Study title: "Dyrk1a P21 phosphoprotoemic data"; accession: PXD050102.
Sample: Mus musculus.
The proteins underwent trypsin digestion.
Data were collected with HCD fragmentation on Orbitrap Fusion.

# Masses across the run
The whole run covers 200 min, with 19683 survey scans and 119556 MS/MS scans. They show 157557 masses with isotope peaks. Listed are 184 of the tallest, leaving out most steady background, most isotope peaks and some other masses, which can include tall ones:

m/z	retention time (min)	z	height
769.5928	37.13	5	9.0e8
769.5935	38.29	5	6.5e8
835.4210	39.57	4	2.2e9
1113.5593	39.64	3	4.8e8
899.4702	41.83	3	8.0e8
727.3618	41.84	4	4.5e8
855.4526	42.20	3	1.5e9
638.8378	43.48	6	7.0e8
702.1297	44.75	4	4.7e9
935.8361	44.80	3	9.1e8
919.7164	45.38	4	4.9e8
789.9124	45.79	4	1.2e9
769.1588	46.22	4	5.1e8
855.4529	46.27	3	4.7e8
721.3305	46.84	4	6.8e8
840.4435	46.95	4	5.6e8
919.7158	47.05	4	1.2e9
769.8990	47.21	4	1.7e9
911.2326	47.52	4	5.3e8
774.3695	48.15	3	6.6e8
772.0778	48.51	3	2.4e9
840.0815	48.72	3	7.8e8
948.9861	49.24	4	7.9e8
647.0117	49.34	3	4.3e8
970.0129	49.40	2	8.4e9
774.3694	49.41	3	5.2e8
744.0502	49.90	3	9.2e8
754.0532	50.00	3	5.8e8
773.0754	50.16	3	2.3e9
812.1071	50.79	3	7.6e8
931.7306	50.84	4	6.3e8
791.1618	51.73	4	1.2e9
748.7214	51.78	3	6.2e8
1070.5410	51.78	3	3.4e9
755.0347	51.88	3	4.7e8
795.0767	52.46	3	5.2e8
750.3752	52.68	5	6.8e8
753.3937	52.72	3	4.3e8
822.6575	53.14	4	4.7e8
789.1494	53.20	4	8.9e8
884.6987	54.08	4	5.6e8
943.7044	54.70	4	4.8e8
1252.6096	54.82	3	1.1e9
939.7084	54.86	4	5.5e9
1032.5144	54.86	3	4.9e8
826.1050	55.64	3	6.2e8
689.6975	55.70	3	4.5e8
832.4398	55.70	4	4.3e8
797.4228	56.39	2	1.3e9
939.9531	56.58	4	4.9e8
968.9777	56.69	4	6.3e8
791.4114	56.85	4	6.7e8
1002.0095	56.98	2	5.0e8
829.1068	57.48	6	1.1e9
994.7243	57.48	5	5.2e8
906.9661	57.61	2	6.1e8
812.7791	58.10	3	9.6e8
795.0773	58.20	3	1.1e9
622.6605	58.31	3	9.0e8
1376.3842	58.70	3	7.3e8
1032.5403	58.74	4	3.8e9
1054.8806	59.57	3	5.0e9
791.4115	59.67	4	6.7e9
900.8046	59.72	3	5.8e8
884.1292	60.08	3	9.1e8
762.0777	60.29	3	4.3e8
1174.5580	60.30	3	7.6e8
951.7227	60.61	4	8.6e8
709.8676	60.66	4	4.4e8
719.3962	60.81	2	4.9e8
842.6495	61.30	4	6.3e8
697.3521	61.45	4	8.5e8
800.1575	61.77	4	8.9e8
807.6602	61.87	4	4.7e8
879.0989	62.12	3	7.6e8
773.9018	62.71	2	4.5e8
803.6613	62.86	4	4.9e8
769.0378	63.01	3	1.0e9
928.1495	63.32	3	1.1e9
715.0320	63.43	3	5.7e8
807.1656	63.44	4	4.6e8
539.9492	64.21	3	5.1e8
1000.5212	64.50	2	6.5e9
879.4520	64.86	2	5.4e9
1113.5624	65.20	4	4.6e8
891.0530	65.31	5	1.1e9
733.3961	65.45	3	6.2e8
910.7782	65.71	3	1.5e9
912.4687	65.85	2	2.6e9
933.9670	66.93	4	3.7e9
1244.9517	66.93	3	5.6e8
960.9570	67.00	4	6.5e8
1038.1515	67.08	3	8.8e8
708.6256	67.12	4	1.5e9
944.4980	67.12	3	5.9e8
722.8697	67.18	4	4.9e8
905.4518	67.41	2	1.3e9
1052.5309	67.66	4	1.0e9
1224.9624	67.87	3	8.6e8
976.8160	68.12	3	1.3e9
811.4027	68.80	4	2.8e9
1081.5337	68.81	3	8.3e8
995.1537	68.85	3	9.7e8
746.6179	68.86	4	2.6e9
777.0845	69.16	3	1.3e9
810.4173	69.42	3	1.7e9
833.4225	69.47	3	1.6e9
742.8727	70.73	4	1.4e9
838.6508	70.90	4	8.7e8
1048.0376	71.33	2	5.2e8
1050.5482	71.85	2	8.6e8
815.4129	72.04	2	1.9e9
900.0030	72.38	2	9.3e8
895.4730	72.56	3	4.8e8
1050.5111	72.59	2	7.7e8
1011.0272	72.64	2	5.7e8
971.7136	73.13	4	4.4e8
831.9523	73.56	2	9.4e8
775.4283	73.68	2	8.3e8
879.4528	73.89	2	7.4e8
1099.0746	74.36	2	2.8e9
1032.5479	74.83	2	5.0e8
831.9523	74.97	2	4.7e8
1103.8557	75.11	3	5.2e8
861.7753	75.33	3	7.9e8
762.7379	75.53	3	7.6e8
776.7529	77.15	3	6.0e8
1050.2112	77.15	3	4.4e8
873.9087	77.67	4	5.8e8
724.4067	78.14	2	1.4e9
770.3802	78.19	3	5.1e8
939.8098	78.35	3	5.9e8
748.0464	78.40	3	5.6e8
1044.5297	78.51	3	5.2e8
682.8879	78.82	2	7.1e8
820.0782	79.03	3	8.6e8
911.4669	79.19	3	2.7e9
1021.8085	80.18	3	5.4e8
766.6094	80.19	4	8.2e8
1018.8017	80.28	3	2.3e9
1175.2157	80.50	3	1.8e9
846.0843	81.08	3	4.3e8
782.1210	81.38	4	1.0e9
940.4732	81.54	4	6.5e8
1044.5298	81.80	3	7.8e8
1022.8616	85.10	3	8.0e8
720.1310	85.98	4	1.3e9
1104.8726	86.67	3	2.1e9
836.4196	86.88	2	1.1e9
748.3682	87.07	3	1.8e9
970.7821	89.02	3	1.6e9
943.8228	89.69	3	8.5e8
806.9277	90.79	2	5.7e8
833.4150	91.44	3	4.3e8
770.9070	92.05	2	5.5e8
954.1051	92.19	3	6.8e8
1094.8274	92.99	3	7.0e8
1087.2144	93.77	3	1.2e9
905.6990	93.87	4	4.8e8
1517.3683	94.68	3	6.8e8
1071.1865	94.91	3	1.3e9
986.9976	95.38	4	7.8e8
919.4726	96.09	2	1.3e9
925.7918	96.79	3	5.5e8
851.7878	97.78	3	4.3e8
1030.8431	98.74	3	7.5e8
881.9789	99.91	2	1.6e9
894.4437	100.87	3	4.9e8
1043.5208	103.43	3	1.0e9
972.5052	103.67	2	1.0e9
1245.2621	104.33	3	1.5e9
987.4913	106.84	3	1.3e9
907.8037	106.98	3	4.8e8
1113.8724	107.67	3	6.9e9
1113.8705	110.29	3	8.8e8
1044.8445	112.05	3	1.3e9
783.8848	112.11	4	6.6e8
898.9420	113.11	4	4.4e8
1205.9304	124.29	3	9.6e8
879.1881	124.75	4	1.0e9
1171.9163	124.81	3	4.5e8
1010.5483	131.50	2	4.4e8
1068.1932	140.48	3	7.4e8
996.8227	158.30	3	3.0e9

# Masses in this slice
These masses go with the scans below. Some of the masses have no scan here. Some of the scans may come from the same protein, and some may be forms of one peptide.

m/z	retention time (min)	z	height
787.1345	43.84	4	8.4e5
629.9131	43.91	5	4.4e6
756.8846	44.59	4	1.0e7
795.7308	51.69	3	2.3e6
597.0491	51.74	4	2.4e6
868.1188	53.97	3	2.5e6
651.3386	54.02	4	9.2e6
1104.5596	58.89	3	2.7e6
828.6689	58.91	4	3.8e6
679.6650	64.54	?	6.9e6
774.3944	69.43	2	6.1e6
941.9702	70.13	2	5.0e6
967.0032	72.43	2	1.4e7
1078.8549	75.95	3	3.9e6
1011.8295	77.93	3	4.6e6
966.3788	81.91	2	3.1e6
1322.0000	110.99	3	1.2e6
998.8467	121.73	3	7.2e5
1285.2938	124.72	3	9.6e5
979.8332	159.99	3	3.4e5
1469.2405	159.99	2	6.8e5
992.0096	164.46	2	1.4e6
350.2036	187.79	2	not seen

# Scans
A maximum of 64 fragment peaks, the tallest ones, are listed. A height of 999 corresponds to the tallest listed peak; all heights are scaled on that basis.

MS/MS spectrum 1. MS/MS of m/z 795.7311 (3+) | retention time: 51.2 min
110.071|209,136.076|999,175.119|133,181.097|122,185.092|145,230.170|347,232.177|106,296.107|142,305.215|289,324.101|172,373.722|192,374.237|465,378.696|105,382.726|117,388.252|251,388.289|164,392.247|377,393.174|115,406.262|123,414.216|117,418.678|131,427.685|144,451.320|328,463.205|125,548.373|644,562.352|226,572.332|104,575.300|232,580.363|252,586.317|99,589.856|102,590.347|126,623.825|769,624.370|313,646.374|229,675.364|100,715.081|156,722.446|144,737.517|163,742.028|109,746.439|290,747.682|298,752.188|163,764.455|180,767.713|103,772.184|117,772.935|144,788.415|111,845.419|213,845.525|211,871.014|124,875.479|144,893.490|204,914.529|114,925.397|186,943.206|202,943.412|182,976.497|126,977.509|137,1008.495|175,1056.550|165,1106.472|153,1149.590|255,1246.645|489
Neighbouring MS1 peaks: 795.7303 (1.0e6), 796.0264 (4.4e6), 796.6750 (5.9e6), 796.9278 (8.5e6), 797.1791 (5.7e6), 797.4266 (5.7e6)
ID: [TMTpro]-TPTDS[Phospho]PGVPPSANAHHLFR, probability 0.40; [TMTpro]-TPT[Phospho]DSPGVPPSANAHHLFR, probability 0.30; [TMTpro]-T[Phospho]PTDSPGVPPSANAHHLFR, probability 0.10; [TMTpro]-TPT[Phospho]DSGPVPPSANAHHLFR, probability 0.05
Ion assignments (first sequence):
110.071,Imm-H
175.119,y1
305.215,cleaved tag
406.262,b1
572.332,y4
575.300,y10++
623.825,y11++
788.415,b5-H3PO4
1149.590,y10
1246.645,y11

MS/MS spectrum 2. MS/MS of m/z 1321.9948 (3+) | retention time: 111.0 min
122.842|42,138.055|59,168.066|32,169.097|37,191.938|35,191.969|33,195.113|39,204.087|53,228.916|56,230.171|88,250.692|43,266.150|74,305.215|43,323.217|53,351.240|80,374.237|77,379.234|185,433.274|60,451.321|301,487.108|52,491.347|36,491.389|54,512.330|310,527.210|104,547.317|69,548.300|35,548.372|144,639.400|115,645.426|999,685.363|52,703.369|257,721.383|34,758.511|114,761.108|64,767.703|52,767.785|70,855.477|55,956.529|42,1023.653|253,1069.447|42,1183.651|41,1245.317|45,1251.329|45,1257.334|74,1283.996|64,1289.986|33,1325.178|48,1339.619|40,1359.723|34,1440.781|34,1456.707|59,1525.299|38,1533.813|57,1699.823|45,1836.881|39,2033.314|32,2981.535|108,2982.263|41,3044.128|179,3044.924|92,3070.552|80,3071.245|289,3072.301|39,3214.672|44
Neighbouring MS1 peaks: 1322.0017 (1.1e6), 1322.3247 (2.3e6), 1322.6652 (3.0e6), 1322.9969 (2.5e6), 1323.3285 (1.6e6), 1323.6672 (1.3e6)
ID: [TMTpro]-S[Phospho]PSSTQANSIVLESSPSQETPEDGQPPALPPK[TMTpro], probability 0.40; [TMTpro]-SPSSTQANS[Phospho]IVLESSPSQETPEDGQPPALPPK[TMTpro], probability 0.05
Positional isomers that this scan does not fully resolve.
Ion assignments (first sequence):
266.150,internal-PPA
305.215,cleaved tag
323.217,y3++
379.234,internal-PPAL
451.321,y1
512.330,y7++
527.210,internal-PEDGQ
548.372,y2
645.426,y3
758.511,y4
1023.653,y7
1339.619,b10-H2O
1456.707,b11

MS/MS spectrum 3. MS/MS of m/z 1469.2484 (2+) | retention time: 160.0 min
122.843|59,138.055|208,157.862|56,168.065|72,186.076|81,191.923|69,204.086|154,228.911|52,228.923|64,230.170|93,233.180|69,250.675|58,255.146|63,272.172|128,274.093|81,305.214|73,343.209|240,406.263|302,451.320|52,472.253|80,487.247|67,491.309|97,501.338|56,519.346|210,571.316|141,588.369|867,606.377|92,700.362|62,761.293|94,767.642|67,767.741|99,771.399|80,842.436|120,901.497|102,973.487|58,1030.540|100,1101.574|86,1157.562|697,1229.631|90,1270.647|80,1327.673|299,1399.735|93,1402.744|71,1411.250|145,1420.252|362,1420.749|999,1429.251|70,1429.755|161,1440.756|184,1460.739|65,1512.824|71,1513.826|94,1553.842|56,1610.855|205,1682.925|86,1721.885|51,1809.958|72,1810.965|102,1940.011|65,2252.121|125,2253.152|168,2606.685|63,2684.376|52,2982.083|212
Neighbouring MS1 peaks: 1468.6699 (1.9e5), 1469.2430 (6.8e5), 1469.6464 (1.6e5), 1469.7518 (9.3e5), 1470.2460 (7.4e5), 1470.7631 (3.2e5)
ID: [TMTpro]-TLS[Phospho]PSEEAQGLLGLPSMAAEVEAPR, probability 0.85
Ion assignments:
255.146,y2-NH3
272.172,y2
305.214,cleaved tag
343.209,y3
406.263,b1
472.253,y4
501.338,b2-H2O
519.346,b2
571.316,y5
588.369,b3-H3PO4
700.362,y6
771.399,y7
842.436,y8
901.497,b6-H3PO4
973.487,y9
1030.540,b7-H3PO4
1101.574,b8-H3PO4
1157.562,y11
1229.631,b9-H3PO4
1270.647,y12
1327.673,y13
1399.735,b11-H3PO4
1420.252,p-H3PO4++
1420.749,p-H3PO4++ 13C
1440.756,y14
1512.824,b12-H3PO4
1513.826,b12-H3PO4 13C
1553.842,y15
1610.855,y16
1682.925,b14-H3PO4
1721.885,y17-NH3
1809.958,y18
1810.965,y18 13C
2252.121,y22

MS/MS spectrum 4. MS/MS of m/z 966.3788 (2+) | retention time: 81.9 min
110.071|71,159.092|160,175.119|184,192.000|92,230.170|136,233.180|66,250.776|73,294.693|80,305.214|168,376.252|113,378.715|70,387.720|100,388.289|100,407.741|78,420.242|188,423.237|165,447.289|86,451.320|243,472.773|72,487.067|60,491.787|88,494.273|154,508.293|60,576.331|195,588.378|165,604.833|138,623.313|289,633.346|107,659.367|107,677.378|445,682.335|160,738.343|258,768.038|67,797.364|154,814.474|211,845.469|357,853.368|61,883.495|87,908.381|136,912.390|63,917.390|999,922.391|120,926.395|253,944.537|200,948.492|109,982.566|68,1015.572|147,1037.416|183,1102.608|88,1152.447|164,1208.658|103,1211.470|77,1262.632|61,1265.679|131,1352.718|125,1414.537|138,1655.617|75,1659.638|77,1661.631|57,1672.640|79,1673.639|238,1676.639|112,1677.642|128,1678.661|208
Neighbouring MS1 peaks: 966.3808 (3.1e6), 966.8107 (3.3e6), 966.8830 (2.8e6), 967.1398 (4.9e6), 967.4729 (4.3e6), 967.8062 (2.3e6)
ID: [TMTpro]-DFDDDS[Phospho]DDEATFR, probability 0.99
Ion assignments:
175.119,y1
305.214,cleaved tag
420.242,b1
423.237,y3
494.273,y4
623.313,y5
682.335,b3
738.343,y6
797.364,b4
853.368,y7
912.390,b5
917.390,p-H3PO4++
922.391,y8-H3PO4
1037.416,y9-H3PO4
1152.447,y10-H3PO4
1211.470,b8-H3PO4
1414.537,y12-H3PO4

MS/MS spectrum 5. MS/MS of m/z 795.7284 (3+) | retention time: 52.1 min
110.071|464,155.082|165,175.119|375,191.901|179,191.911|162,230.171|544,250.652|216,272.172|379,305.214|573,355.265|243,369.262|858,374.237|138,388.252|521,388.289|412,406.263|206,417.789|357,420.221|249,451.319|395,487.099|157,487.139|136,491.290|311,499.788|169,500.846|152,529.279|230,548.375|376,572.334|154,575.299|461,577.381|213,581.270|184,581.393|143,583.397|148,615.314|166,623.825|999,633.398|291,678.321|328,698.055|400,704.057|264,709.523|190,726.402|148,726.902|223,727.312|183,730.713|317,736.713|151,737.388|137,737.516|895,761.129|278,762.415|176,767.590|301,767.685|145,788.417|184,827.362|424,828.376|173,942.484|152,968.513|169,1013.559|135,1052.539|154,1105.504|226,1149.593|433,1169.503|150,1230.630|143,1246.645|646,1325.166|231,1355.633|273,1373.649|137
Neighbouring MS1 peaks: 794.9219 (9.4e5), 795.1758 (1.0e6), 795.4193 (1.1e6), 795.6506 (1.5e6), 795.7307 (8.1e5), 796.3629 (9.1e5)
ID: [TMTpro]-TPT[Phospho]DSPGVPPSANAHHLFR, probability 0.35; [TMTpro]-TPTDS[Phospho]PGVPPSANAHHLFR, probability 0.30; [TMTpro]-T[Phospho]PTDSPGVPPSANAHHLFR, probability 0.20
Positional isomers that this scan does not fully resolve.
Ion assignments (first sequence):
110.071,Imm-H
175.119,y1
305.214,cleaved tag
406.263,b1
572.334,y4
575.299,y10++
615.314,y11-NH3++
623.825,y11++
788.417,b5-H3PO4
942.484,b7-H3PO4
1052.539,y9
1149.593,y10
1246.645,y11

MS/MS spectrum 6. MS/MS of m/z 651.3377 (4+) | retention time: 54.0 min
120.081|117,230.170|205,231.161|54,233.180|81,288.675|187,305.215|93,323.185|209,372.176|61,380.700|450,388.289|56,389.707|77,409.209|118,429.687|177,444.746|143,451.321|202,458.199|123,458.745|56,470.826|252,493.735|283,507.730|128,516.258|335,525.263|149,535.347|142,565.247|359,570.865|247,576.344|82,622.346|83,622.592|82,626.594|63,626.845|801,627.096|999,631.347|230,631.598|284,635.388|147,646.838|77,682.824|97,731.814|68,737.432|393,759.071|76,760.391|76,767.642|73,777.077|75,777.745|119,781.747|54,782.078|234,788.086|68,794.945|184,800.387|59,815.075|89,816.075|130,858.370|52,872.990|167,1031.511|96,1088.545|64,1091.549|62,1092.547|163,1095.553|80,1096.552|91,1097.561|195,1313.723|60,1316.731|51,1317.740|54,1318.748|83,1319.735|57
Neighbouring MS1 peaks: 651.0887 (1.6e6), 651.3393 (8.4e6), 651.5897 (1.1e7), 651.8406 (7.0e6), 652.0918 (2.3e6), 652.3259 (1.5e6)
ID: [TMTpro]-RDS[Phospho]DGVDGFEAEGK[TMTpro]K[TMTpro], probability 0.99
Ion assignments:
120.081,Imm-F
231.161,b1++
288.675,b2++
305.215,cleaved tag
323.185,b3-H3PO4++
372.176,b3++
380.700,b4-H3PO4++
409.209,b5-H3PO4++
429.687,b4++
451.321,y1
458.199,b5++
458.745,b6-H3PO4++
470.826,y3++
507.730,b6++
516.258,b7-H3PO4++
535.347,y4++
565.247,b7++
570.865,y5++
576.344,b2
626.845,p-H3PO4++++
627.096,p-H3PO4++++ 13C
635.388,y6++
646.838,p-H2O++++
682.824,b10-H3PO4++
731.814,b10++
737.432,y8++
760.391,b4-H3PO4
794.945,y9++
858.370,b4
872.990,y11++
1031.511,b7-H3PO4

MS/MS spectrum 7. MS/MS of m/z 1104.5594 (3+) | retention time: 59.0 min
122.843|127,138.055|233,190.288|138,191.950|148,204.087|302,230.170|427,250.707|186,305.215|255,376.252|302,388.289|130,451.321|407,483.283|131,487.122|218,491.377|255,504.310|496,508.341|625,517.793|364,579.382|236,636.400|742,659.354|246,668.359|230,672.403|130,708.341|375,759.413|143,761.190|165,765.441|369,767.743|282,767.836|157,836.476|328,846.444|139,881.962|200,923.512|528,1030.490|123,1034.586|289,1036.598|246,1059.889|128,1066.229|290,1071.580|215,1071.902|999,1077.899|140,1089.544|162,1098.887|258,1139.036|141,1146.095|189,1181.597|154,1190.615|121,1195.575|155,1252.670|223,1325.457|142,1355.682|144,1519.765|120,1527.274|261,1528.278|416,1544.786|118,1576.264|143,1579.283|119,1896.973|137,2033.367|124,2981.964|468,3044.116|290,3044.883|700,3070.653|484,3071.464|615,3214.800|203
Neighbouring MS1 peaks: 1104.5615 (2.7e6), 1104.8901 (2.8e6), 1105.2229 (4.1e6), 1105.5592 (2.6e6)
ID: [TMTpro]-AQPAHRS[Phospho]PADSLSSAAGASELSAEGAGK[TMTpro], probability 0.99
Ion assignments:
305.215,cleaved tag
376.252,b1
451.321,y1
483.283,b6++
504.310,b2
508.341,y2
517.793,b7-H3PO4++
579.382,y3
636.400,y4
659.354,b10-H3PO4++
672.403,b4
708.341,b10++
759.413,b12-H3PO4++
765.441,y5
836.476,y6
846.444,b14-H3PO4++
881.962,b15-H3PO4++
923.512,y7
1030.490,b18++
1034.586,b7-H3PO4
1036.598,y8
1071.902,p-H3PO4+++
1089.544,b20-H3PO4++
1098.887,p-NH3+++
1146.095,b21-H3PO4++
1252.670,y10
1355.682,y26-H3PO4++
1896.973,y18

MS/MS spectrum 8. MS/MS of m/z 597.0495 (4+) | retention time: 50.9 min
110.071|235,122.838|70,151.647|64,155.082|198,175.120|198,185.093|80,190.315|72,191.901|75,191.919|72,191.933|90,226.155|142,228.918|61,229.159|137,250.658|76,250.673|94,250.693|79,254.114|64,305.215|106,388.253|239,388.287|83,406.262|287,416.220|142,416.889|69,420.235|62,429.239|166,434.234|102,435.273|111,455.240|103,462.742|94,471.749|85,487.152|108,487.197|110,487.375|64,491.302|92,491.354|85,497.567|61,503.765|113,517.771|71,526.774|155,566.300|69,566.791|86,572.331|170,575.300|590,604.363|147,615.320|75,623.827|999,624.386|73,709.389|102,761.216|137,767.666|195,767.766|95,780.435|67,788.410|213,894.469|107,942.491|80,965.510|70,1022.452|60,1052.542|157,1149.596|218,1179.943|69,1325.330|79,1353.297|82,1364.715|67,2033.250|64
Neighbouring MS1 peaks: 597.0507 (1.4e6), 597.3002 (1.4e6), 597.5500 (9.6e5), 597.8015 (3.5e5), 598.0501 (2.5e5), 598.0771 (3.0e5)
ID: [TMTpro]-TPTDS[Phospho]PGVPPSANAHHLFR, probability 0.98
Ion assignments:
110.071,Imm-H
155.082,internal-PG
175.120,y1
185.093,internal-PS
305.215,cleaved tag
406.262,b1
416.220,y11+++
435.273,y3
517.771,y9-H2O++
526.774,y9++
566.300,y10-H2O++
566.791,y10-NH3++
572.331,y4
575.300,y10++
604.363,b3
623.827,y11++
709.389,y5
780.435,y6
788.410,b5-H3PO4
894.469,y7
942.491,b7-H3PO4
965.510,y8
1022.452,b7-H2O
1052.542,y9
1149.596,y10

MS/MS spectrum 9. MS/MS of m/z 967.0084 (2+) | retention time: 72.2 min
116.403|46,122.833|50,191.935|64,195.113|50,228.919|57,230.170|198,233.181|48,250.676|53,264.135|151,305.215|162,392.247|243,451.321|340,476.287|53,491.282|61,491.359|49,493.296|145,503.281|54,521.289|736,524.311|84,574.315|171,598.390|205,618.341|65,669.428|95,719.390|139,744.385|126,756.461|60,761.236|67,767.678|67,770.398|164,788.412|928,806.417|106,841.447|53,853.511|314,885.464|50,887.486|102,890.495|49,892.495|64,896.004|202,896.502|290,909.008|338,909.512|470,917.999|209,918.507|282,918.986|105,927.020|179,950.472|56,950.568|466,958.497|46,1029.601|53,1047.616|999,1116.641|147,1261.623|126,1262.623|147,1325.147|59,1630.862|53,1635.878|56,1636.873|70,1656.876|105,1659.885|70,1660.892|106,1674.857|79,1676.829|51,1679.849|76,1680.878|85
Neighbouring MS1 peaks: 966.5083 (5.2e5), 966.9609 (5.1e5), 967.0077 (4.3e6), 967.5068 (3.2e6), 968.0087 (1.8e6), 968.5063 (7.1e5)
ID: [TMTpro]-SEPTS[Phospho]PPPSAFK[TMTpro], probability 0.99
Ion assignments:
195.113,internal-PP
305.215,cleaved tag
392.247,b1
451.321,y1
493.296,a2
503.281,b2-H2O
521.289,b2
524.311,y7++
598.390,y2
618.341,b3
669.428,y3
719.390,b4
756.461,y4
788.412,b5-H3PO4
853.511,y5
885.464,b6-H3PO4
950.568,y6
958.497,p-NH3++
1029.601,y7-H2O
1047.616,y7
1116.641,y8-H3PO4

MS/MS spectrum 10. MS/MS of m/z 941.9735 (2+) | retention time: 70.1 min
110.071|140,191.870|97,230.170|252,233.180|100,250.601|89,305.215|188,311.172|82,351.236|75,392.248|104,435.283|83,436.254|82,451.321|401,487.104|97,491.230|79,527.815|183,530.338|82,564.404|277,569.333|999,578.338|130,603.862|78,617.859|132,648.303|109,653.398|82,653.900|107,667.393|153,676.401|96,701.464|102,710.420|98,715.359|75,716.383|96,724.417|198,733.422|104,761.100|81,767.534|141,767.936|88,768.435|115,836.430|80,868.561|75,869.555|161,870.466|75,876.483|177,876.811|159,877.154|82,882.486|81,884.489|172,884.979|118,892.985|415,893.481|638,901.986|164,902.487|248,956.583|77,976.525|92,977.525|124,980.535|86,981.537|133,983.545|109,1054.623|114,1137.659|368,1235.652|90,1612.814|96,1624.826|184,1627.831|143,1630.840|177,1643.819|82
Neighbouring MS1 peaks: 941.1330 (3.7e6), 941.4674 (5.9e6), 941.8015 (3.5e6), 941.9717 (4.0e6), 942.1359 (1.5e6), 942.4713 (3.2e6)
ID: [TMTpro]-MK[TMTpro]GET[Phospho]PVNSTM, probability 0.99
Ion assignments:
305.215,cleaved tag
311.172,internal-PVN
436.254,b1
569.333,b5-H3PO4++
617.859,b6-H3PO4++
648.303,y6
667.393,b7-H3PO4++
716.383,b7++
724.417,b8-H3PO4++
767.936,b9-H3PO4++
768.435,b9-H3PO4++ 13C
868.561,b2
892.985,p-H3PO4++
893.481,p-H3PO4++ 13C
1054.623,b4
1137.659,b5-H3PO4

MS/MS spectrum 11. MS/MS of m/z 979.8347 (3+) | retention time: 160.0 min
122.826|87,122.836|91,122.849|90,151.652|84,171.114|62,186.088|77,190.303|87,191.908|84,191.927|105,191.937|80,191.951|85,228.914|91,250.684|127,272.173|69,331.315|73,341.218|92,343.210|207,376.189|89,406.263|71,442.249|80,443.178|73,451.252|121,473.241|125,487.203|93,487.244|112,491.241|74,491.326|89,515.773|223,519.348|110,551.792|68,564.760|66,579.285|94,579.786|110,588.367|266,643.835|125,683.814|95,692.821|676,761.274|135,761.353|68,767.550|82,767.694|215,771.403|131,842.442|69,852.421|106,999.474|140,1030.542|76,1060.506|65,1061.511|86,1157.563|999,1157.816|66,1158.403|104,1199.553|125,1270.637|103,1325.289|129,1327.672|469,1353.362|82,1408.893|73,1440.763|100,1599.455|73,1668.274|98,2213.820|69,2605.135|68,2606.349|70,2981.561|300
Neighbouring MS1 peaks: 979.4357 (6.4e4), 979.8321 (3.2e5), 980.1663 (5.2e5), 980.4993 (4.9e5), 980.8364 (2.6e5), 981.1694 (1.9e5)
The same neutral mass as scan 3, at another charge and at about the same time. Recurring here: scan 3's b2, y2, y3, y7, y8, y11, y13 and y14.
ID: [TMTpro]-TLS[Phospho]PSEEAQGLLGLPSMAAEVEAPR, probability 0.90
Ion assignments:
272.173,y2
341.218,internal-GLLG
343.210,y3
406.263,b1
443.178,internal-PSEE
487.244,y9++
519.348,b2
579.285,y11++
579.786,y11++ 13C
588.367,b3-H3PO4
771.403,y7
842.442,y8
852.421,b5-H2O
999.474,b6
1030.542,b7-H3PO4
1060.506,y10
1061.511,y10 13C
1157.563,y11
1199.553,b8
1327.672,y13
1440.763,y14

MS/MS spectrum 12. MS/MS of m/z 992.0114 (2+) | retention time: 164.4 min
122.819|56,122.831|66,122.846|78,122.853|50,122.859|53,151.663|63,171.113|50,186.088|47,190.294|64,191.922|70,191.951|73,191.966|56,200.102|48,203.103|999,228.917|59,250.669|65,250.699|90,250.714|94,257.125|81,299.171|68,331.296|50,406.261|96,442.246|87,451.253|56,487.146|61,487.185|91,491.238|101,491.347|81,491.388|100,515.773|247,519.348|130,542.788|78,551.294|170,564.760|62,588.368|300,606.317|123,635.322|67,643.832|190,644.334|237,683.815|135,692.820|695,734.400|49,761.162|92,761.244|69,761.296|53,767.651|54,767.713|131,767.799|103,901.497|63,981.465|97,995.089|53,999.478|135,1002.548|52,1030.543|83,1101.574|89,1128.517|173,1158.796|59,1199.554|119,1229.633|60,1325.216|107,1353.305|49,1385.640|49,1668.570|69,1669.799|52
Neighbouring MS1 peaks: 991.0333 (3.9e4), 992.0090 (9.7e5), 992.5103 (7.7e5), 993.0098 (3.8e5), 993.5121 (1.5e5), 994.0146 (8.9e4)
Compared with scan 11, the neutral mass is about 954.47 Da lighter. Recurring here: that scan's b1, b2, b6 and b8.
ID: [TMTpro]-TLS[Phospho]PSEEAQGLLGLPS, probability 0.95
Ion assignments:
203.103,y2
257.125,internal-AQG
299.171,internal-QGL
406.261,b1
491.347,a2
519.348,b2
588.368,b3-H3PO4
901.497,b6-H3PO4
981.465,b6-H2O
999.478,b6
1030.543,b7-H3PO4
1101.574,b8-H3PO4
1128.517,b7
1199.554,b8
1229.633,b9-H3PO4

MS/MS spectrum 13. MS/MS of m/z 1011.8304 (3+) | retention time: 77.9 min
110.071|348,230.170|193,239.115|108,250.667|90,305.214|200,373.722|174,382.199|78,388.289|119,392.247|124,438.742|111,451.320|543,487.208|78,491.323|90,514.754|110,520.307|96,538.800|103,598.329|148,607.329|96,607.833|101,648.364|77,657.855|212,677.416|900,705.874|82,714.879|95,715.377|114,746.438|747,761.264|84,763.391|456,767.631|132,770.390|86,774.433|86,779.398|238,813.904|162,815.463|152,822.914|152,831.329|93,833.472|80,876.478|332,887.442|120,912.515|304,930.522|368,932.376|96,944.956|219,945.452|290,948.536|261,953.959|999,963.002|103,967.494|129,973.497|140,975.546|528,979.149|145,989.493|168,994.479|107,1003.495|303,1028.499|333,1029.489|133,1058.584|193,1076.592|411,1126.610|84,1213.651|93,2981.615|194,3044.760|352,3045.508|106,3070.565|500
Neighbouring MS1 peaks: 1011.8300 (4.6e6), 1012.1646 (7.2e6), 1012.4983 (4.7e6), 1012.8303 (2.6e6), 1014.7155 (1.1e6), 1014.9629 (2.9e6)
ID: [TMTpro]-SQQDLVTHTNESFDVPSS[Phospho]PEK[TMTpro], probability 0.99
Ion assignments:
110.071,Imm-H
239.115,internal-TH
305.214,cleaved tag
373.722,y4-H3PO4++
392.247,b1
451.320,y1
514.754,y6++
520.307,b2
598.329,b8-H2O++
607.329,b8++
607.833,b8++ 13C
648.364,b3
657.855,b9++
677.416,y3
705.874,b10-H2O++
714.879,b10++
715.377,b10++ 13C
746.438,y4-H3PO4
763.391,b4
770.390,b11-H2O++
779.398,b11++
813.904,b12-H2O++
822.914,b12++
833.472,y5-H3PO4
876.478,b5
887.442,b13-H2O++
930.522,y6-H3PO4
944.956,b14-H2O++
945.452,b14-NH3++
953.959,b14++
975.546,b6
1003.495,b15++
1028.499,y6
1058.584,b7-H2O
1076.592,b7
1213.651,b8

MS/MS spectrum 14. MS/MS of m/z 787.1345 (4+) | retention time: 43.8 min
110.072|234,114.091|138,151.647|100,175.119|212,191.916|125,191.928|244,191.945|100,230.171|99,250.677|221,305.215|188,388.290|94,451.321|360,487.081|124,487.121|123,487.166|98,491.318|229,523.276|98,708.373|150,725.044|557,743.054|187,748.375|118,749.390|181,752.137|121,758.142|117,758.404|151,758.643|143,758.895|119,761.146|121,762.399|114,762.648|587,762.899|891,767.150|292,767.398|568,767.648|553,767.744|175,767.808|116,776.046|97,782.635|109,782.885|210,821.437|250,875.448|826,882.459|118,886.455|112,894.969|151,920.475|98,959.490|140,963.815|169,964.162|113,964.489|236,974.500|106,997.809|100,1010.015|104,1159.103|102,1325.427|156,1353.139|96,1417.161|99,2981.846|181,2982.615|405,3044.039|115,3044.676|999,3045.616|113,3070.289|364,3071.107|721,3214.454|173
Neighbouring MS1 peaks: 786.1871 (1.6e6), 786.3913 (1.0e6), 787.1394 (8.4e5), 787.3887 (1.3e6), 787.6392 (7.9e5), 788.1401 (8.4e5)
ID: [TMTpro]-NSLSDDRLETQSLPSRS[Phospho]PPGTPNHR, probability 0.75
Ion assignments:
110.072,Imm-H
175.119,y1
305.215,cleaved tag
523.276,y4
762.648,p-H3PO4++++
762.899,p-H3PO4++++ 13C
782.635,p-H2O++++
782.885,p-NH3++++
821.437,b5
875.448,y8
882.459,b13++
974.500,b15++

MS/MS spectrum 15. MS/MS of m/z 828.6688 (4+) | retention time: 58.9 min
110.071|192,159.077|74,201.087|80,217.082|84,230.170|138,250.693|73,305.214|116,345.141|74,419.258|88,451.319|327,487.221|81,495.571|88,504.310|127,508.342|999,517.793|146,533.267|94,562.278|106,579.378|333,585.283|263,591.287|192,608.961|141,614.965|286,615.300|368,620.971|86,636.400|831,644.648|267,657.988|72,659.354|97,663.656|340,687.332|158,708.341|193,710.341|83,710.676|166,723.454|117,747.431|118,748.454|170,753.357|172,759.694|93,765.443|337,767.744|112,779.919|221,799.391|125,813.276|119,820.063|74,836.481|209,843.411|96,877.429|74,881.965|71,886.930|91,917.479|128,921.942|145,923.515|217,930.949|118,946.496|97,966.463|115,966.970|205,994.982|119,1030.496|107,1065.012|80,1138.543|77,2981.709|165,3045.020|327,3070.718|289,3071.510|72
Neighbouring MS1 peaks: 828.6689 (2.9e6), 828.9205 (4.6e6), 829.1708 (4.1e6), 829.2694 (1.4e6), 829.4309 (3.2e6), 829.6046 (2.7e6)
Same neutral mass as scan 7, at another charge and at about the same time. The peaks in common include scan 7's b18++, y1, y2, y3, y4, y5, y6 and y7.
ID: [TMTpro]-AQPAHRS[Phospho]PADSLSSAAGASELSAEGAGK[TMTpro], probability 0.99
Ion assignments:
110.071,Imm-H
159.077,internal-SA
201.087,internal-AE
217.082,internal-SE
305.214,cleaved tag
345.141,internal-GASE
451.319,y1
504.310,b2
508.342,y2
517.793,b7-H3PO4++
579.378,y3
620.971,b15+++
636.400,y4
644.648,b16+++
659.354,b10-H3PO4++
663.656,b17+++
687.332,b18+++
708.341,b10++
747.431,y5-H2O
765.443,y5
799.391,b12-H2O++
836.481,y6
843.411,b13-NH3++
881.965,b15-H3PO4++
917.479,b16-H3PO4++
921.942,b15-H2O++
923.515,y7
930.949,b15++
966.463,b16++
966.970,b16++ 13C
994.982,b17++
1030.496,b18++
1065.012,b19-H2O++
1138.543,b20++

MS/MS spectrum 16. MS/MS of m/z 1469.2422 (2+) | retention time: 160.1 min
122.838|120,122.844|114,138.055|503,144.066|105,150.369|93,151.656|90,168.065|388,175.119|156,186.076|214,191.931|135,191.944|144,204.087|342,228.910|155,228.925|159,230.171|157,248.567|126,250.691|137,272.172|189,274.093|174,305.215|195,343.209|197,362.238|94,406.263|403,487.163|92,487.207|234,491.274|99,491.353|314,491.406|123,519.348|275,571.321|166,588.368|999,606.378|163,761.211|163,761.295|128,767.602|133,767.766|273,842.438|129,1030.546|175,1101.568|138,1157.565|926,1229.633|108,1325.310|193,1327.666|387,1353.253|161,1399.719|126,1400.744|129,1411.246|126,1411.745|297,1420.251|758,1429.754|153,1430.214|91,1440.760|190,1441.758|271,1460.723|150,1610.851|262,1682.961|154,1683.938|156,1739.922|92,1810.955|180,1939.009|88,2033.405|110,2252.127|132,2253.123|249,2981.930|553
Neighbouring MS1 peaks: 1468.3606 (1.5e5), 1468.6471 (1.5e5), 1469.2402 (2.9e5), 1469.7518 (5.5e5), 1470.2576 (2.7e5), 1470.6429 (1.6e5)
The same precursor as scan 3 and at about the same time. Shared peaks include scan 3's y3, y5, y8, y11, y13, y14, y16 and y22.
ID: [TMTpro]-TLS[Phospho]PSEEAQGLLGLPSMAAEVEAPR, probability 0.85; [TMTpro]-TLSPS[Phospho]EEAQGLLGLPSMAAEVEAPR, probability 0.15
Positional isomers that this scan does not fully resolve.
Ion assignments (first sequence):
175.119,y1
272.172,y2
305.215,cleaved tag
343.209,y3
406.263,b1
491.353,a2
519.348,b2
571.321,y5
588.368,b3-H3PO4
842.438,y8
1030.546,b7-H3PO4
1101.568,b8-H3PO4
1157.565,y11
1229.633,b9-H3PO4
1327.666,y13
1420.251,p-H3PO4++
1440.760,y14
1441.758,y14 13C
1460.723,p-NH3++
1610.851,y16
1939.009,y19
2252.127,y22
2253.123,y22 13C

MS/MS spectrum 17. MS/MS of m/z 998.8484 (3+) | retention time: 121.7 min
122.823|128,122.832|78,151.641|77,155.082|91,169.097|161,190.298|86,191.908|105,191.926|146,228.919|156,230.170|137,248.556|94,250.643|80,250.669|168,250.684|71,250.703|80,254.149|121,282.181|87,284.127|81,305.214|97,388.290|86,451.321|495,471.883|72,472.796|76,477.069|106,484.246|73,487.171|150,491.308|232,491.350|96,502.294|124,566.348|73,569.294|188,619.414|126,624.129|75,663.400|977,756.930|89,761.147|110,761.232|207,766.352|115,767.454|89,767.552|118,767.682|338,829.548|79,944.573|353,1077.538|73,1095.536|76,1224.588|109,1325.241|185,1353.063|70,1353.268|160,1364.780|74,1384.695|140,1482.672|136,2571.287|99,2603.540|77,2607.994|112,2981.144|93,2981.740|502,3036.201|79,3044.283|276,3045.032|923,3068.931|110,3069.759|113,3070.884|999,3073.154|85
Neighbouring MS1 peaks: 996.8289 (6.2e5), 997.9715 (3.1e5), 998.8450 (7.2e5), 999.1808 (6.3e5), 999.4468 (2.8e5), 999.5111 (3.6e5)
ID: [TMTpro]-QS[Phospho]PSPTLEEEPGVLSDPALPDK[TMTpro], probability 0.85; [TMTpro]-QSPS[Phospho]PTLEEEPGVLSDPALPDK[TMTpro], probability 0.05
Positional isomers that this scan does not fully resolve.
Ion assignments (first sequence):
254.149,internal-PGV
282.181,internal-PAL
284.127,internal-EPG
305.214,cleaved tag
451.321,y1
472.796,y6++
502.294,b2-H3PO4
566.348,y2
569.294,internal-PGVLSD
663.400,y3
756.930,y12++
766.352,b4-H2O
944.573,y6
1077.538,b7-H2O
1095.536,b7
1224.588,b8
1384.695,b10-H3PO4
1482.672,b10

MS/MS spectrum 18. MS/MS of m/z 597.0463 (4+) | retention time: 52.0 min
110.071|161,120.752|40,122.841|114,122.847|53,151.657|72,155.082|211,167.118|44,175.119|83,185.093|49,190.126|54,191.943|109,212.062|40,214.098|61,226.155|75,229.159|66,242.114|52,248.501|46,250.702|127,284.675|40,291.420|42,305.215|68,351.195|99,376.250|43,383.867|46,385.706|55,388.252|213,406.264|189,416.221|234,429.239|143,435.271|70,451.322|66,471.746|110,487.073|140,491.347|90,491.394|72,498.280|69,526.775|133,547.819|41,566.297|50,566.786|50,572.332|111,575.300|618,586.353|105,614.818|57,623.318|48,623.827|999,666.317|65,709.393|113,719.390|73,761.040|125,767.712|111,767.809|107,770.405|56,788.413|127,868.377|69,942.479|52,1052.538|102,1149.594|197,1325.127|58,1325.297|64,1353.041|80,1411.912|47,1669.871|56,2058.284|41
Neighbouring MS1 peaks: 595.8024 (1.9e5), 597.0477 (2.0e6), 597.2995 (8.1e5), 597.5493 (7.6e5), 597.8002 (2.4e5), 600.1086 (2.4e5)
Same precursor as scan 8. The peaks in common include that scan's y4, y5, y9, y9++, y10, y10++, y11++ and y11+++.
ID: [TMTpro]-TPTDS[Phospho]PGVPPSANAHHLFR, probability 0.70; [TMTpro]-TPT[Phospho]DSPGVPPSANAHHLFR, probability 0.20; [TMTpro]-T[Phospho]PTDSPGVPPSANAHHLFR, probability 0.05
Positional isomers that this scan does not fully resolve.
Ion assignments (first sequence):
110.071,Imm-H
155.082,internal-PG
175.119,y1
185.093,internal-PS
305.215,cleaved tag
383.867,y10+++
406.264,b1
416.221,y11+++
435.271,y3
526.775,y9++
566.297,y10-H2O++
566.786,y10-NH3++
572.332,y4
575.300,y10++
586.353,b3-H2O
614.818,y11-H2O++
623.827,y11++
709.393,y5
719.390,b4
788.413,b5-H3PO4
868.377,b5-H2O
942.479,b7-H3PO4
1052.538,y9
1149.594,y10

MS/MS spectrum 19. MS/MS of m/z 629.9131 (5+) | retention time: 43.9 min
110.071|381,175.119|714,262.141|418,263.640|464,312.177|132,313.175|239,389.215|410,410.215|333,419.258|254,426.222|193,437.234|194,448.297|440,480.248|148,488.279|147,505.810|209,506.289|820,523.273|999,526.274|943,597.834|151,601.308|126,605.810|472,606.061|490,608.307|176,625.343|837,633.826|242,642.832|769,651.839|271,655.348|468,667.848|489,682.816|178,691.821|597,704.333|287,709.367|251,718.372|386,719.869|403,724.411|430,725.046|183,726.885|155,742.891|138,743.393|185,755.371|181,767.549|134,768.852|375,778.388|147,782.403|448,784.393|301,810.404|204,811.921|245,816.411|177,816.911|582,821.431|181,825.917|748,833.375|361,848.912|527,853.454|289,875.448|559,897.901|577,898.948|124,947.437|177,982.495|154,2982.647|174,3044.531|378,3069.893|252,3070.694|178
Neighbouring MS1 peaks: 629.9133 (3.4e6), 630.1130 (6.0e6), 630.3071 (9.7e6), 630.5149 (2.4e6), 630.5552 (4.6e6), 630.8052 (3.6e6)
ID: [TMTpro]-NSLSDDRLETQSLPSRS[Phospho]PPGTPNHR, probability 0.90; [TMTpro]-NSLSDDRLETQSLPS[Phospho]RSPPGTPNHR, probability 0.05
Positional isomers that this scan does not fully resolve.
Ion assignments (first sequence):
110.071,Imm-H
175.119,y1
262.141,y4++
312.177,y2
419.258,b1
426.222,y3
488.279,b2-H2O
506.289,b2
523.273,y4
642.832,y12-H3PO4++
667.848,b9++
682.816,y12-H2O++
691.821,y12++
709.367,b10-H2O++
718.372,b10++
742.891,y14-H3PO4++
743.393,y14-H3PO4++ 13C
778.388,y7
782.403,b11++
816.911,b12-H2O++
821.431,b5
825.917,b12++
875.448,y8

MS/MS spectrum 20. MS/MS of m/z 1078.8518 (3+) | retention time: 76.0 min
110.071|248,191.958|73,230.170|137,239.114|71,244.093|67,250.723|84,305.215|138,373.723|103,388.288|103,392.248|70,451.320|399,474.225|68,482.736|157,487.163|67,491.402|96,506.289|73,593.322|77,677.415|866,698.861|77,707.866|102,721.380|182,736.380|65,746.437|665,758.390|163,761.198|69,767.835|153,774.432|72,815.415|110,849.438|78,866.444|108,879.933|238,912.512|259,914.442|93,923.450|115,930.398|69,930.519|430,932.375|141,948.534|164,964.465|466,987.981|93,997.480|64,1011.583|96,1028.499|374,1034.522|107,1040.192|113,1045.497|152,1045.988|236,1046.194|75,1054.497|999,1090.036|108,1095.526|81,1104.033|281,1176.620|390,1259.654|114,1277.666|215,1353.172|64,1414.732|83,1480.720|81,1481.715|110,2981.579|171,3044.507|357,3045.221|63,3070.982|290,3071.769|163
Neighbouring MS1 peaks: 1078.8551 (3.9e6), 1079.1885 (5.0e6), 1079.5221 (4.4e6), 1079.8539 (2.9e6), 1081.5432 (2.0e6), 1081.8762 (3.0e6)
Relative to scan 13, the neutral mass is about 201.06 Da heavier. Shared peaks include that scan's b1, y1, y3 and y6. Shifted by that mass: that scan's b2 to 721.380 (b4 here), b3 to 849.438 (b5 here), b4 to 964.465 (b6 here), b6 to 1176.620 (b8 here), b7 to 1277.666 (b9 here).
ID: [TMTpro]-SNSQQDLVTHTNESFDVPSS[Phospho]PEK[TMTpro], probability 0.99
Ion assignments:
110.071,Imm-H
239.114,internal-TH
244.093,internal-QD
305.215,cleaved tag
373.723,y4-H3PO4++
392.248,b1
451.320,y1
506.289,b2
593.322,b3
677.415,y3
698.861,b10-H2O++
707.866,b10++
721.380,b4
746.437,y4-H3PO4
758.390,b11++
815.415,b12++
849.438,b5
879.933,b13++
914.442,b14-H2O++
923.450,b14++
930.519,y6-H3PO4
964.465,b6
987.981,b15-H2O++
1028.499,y6
1045.497,b16-H2O++
1045.988,b16-NH3++
1046.194,p-H3PO4+++
1054.497,b16++
1095.526,b17-NH3++
1104.033,b17++
1176.620,b8
1259.654,b9-H2O
1277.666,b9
1414.732,b10

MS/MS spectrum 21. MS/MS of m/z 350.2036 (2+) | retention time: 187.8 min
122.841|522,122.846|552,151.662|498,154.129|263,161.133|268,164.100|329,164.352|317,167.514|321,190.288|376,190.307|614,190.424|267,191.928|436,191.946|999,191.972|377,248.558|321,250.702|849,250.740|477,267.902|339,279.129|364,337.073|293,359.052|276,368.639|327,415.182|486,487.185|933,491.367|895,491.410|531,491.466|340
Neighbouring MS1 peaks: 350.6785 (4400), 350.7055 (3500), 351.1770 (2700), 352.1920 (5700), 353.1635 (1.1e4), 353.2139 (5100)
ID: unknown

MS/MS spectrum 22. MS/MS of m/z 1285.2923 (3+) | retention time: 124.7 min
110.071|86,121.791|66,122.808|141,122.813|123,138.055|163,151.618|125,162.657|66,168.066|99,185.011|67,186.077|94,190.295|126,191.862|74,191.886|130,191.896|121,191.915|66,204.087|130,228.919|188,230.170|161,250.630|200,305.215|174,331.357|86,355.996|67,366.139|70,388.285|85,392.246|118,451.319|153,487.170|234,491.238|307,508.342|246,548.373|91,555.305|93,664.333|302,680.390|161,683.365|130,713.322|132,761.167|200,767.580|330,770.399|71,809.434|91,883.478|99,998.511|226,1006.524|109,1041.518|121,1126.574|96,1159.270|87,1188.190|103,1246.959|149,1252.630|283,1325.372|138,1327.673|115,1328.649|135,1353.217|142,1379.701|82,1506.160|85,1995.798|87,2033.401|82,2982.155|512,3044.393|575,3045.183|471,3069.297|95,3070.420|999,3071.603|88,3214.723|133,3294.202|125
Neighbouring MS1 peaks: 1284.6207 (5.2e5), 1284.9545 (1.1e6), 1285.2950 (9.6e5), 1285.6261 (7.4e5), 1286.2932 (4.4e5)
ID: [TMTpro]-SYQSLDQLSAEVSLSQASLDPSHS[Phospho]QEGDGK[TMTpro] isolated at M+2, probability 0.80; [TMTpro]-SYQSLDQLSAEVSLSQASLDPS[Phospho]HSQEGDGK[TMTpro] isolated at M+2, probability 0.10
Positional isomers that this scan does not fully resolve.
Ion assignments (first sequence):
110.071,Imm-H
305.215,cleaved tag
392.246,b1
451.319,y1
508.342,y2
555.305,b2
664.333,y10-H3PO4++
680.390,y4
683.365,b3
713.322,y10++
770.399,b4
809.434,y5
883.478,b5
998.511,b6
1006.524,y7-H3PO4
1126.574,b7
1327.673,y10-H3PO4
1379.701,b10-H2O

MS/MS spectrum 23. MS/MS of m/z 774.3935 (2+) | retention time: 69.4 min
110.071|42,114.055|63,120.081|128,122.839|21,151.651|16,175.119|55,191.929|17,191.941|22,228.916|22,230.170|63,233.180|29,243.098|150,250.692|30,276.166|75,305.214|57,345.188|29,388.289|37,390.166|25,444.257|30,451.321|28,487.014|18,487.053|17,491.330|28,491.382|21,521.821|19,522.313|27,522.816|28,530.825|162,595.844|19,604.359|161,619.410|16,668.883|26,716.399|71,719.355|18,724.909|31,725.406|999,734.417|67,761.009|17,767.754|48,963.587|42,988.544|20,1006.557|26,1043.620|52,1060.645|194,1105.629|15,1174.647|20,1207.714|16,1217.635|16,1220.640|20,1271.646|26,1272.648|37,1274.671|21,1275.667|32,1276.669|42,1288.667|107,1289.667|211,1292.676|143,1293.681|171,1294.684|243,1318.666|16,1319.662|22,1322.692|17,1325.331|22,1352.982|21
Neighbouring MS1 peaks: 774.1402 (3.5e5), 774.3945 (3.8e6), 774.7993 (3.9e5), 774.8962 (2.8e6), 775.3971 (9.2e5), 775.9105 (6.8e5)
ID: [Acetyl]-AEFPSK[TMTpro]VS[Phospho]TR, probability 0.98
Ion assignments:
114.055,b1
120.081,Imm-F
175.119,y1
243.098,b2
276.166,y2
305.214,cleaved tag
345.188,y3-H3PO4
390.166,b3
444.257,y4-H3PO4
530.825,y7-H3PO4++
604.359,y8-H3PO4++
619.410,internal-SK[TMTpro]V
668.883,y9-H3PO4++
725.406,p-H3PO4++
963.587,y6-H3PO4
988.544,b6-H2O
1006.557,b6
1060.645,y7-H3PO4
1105.629,b7
1174.647,b8-H3PO4
1207.714,y8-H3PO4
1288.667,y8-NH3

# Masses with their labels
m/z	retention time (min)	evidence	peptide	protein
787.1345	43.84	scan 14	[TMTpro]-NSLSDDRLETQSLPSRS[Phospho]PPGTPNHR (uncertain)	Ptpn4, if the peptide is right
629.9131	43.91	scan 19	[TMTpro]-NSLSDDRLETQSLPSRS[Phospho]PPGTPNHR (site uncertain)	Ptpn4
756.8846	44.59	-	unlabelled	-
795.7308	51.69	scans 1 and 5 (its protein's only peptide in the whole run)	[TMTpro]-TPTDS[Phospho]PGVPPSANAHHLFR (site uncertain)	Rps6ka2 (rests on one peptide)
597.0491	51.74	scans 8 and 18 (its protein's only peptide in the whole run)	[TMTpro]-TPTDS[Phospho]PGVPPSANAHHLFR	Rps6ka2 (rests on one peptide)
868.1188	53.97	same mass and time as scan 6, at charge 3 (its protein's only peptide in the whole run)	[TMTpro]-RDS[Phospho]DGVDGFEAEGK[TMTpro]K[TMTpro]	Zfr (rests on one peptide)
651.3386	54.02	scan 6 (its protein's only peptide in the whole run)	[TMTpro]-RDS[Phospho]DGVDGFEAEGK[TMTpro]K[TMTpro]	Zfr (rests on one peptide)
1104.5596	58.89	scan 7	[TMTpro]-AQPAHRS[Phospho]PADSLSSAAGASELSAEGAGK[TMTpro]	Irf2bp2
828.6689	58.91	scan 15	[TMTpro]-AQPAHRS[Phospho]PADSLSSAAGASELSAEGAGK[TMTpro]	Irf2bp2
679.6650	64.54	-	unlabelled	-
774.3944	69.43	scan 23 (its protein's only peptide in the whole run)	[Acetyl]-AEFPSK[TMTpro]VS[Phospho]TR	Pllp (rests on one peptide)
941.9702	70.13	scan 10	[TMTpro]-MK[TMTpro]GET[Phospho]PVNSTM	Gng3
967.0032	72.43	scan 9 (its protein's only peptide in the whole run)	[TMTpro]-SEPTS[Phospho]PPPSAFK[TMTpro]	Proser1 (rests on one peptide)
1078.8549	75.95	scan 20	[TMTpro]-SNSQQDLVTHTNESFDVPSS[Phospho]PEK[TMTpro]	Ptpn4
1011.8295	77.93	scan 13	[TMTpro]-SQQDLVTHTNESFDVPSS[Phospho]PEK[TMTpro]	Ptpn4
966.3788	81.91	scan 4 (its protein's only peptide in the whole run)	[TMTpro]-DFDDDS[Phospho]DDEATFR	Pabpc1l2a (rests on one peptide)
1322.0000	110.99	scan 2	[TMTpro]-S[Phospho]PSSTQANSIVLESSPSQETPEDGQPPALPPK[TMTpro] (only a guess)	Ptpn4, if the peptide is right
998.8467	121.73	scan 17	[TMTpro]-QS[Phospho]PSPTLEEEPGVLSDPALPDK[TMTpro] (site uncertain)	Pde4a
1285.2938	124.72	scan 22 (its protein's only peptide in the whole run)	[TMTpro]-SYQSLDQLSAEVSLSQASLDPSHS[Phospho]QEGDGK[TMTpro] isolated at M+2 (site uncertain)	Rundc3b (rests on one peptide)
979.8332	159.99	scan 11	[TMTpro]-TLS[Phospho]PSEEAQGLLGLPSMAAEVEAPR	Pde4a
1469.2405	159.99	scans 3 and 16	[TMTpro]-TLS[Phospho]PSEEAQGLLGLPSMAAEVEAPR	Pde4a
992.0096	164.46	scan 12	[TMTpro]-TLS[Phospho]PSEEAQGLLGLPS	Pde4a
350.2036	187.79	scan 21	unlabelled	-

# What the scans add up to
- Scans 3, 11, 12, 16 and 17: 3 peptides of 3',5'-cyclic-AMP phosphodiesterase 4A (Pde4a, O89084). These scans cover residues 671-692 and 784-808 of its 844 residues.
- Scans 13, 19 and 20: 3 peptides of Tyrosine-protein phosphatase non-receptor type 4 (Ptpn4, Q9WU22). These scans cover residues 376-400 and 481-503 of its 926 residues. Scans 2 and 14 may belong here too.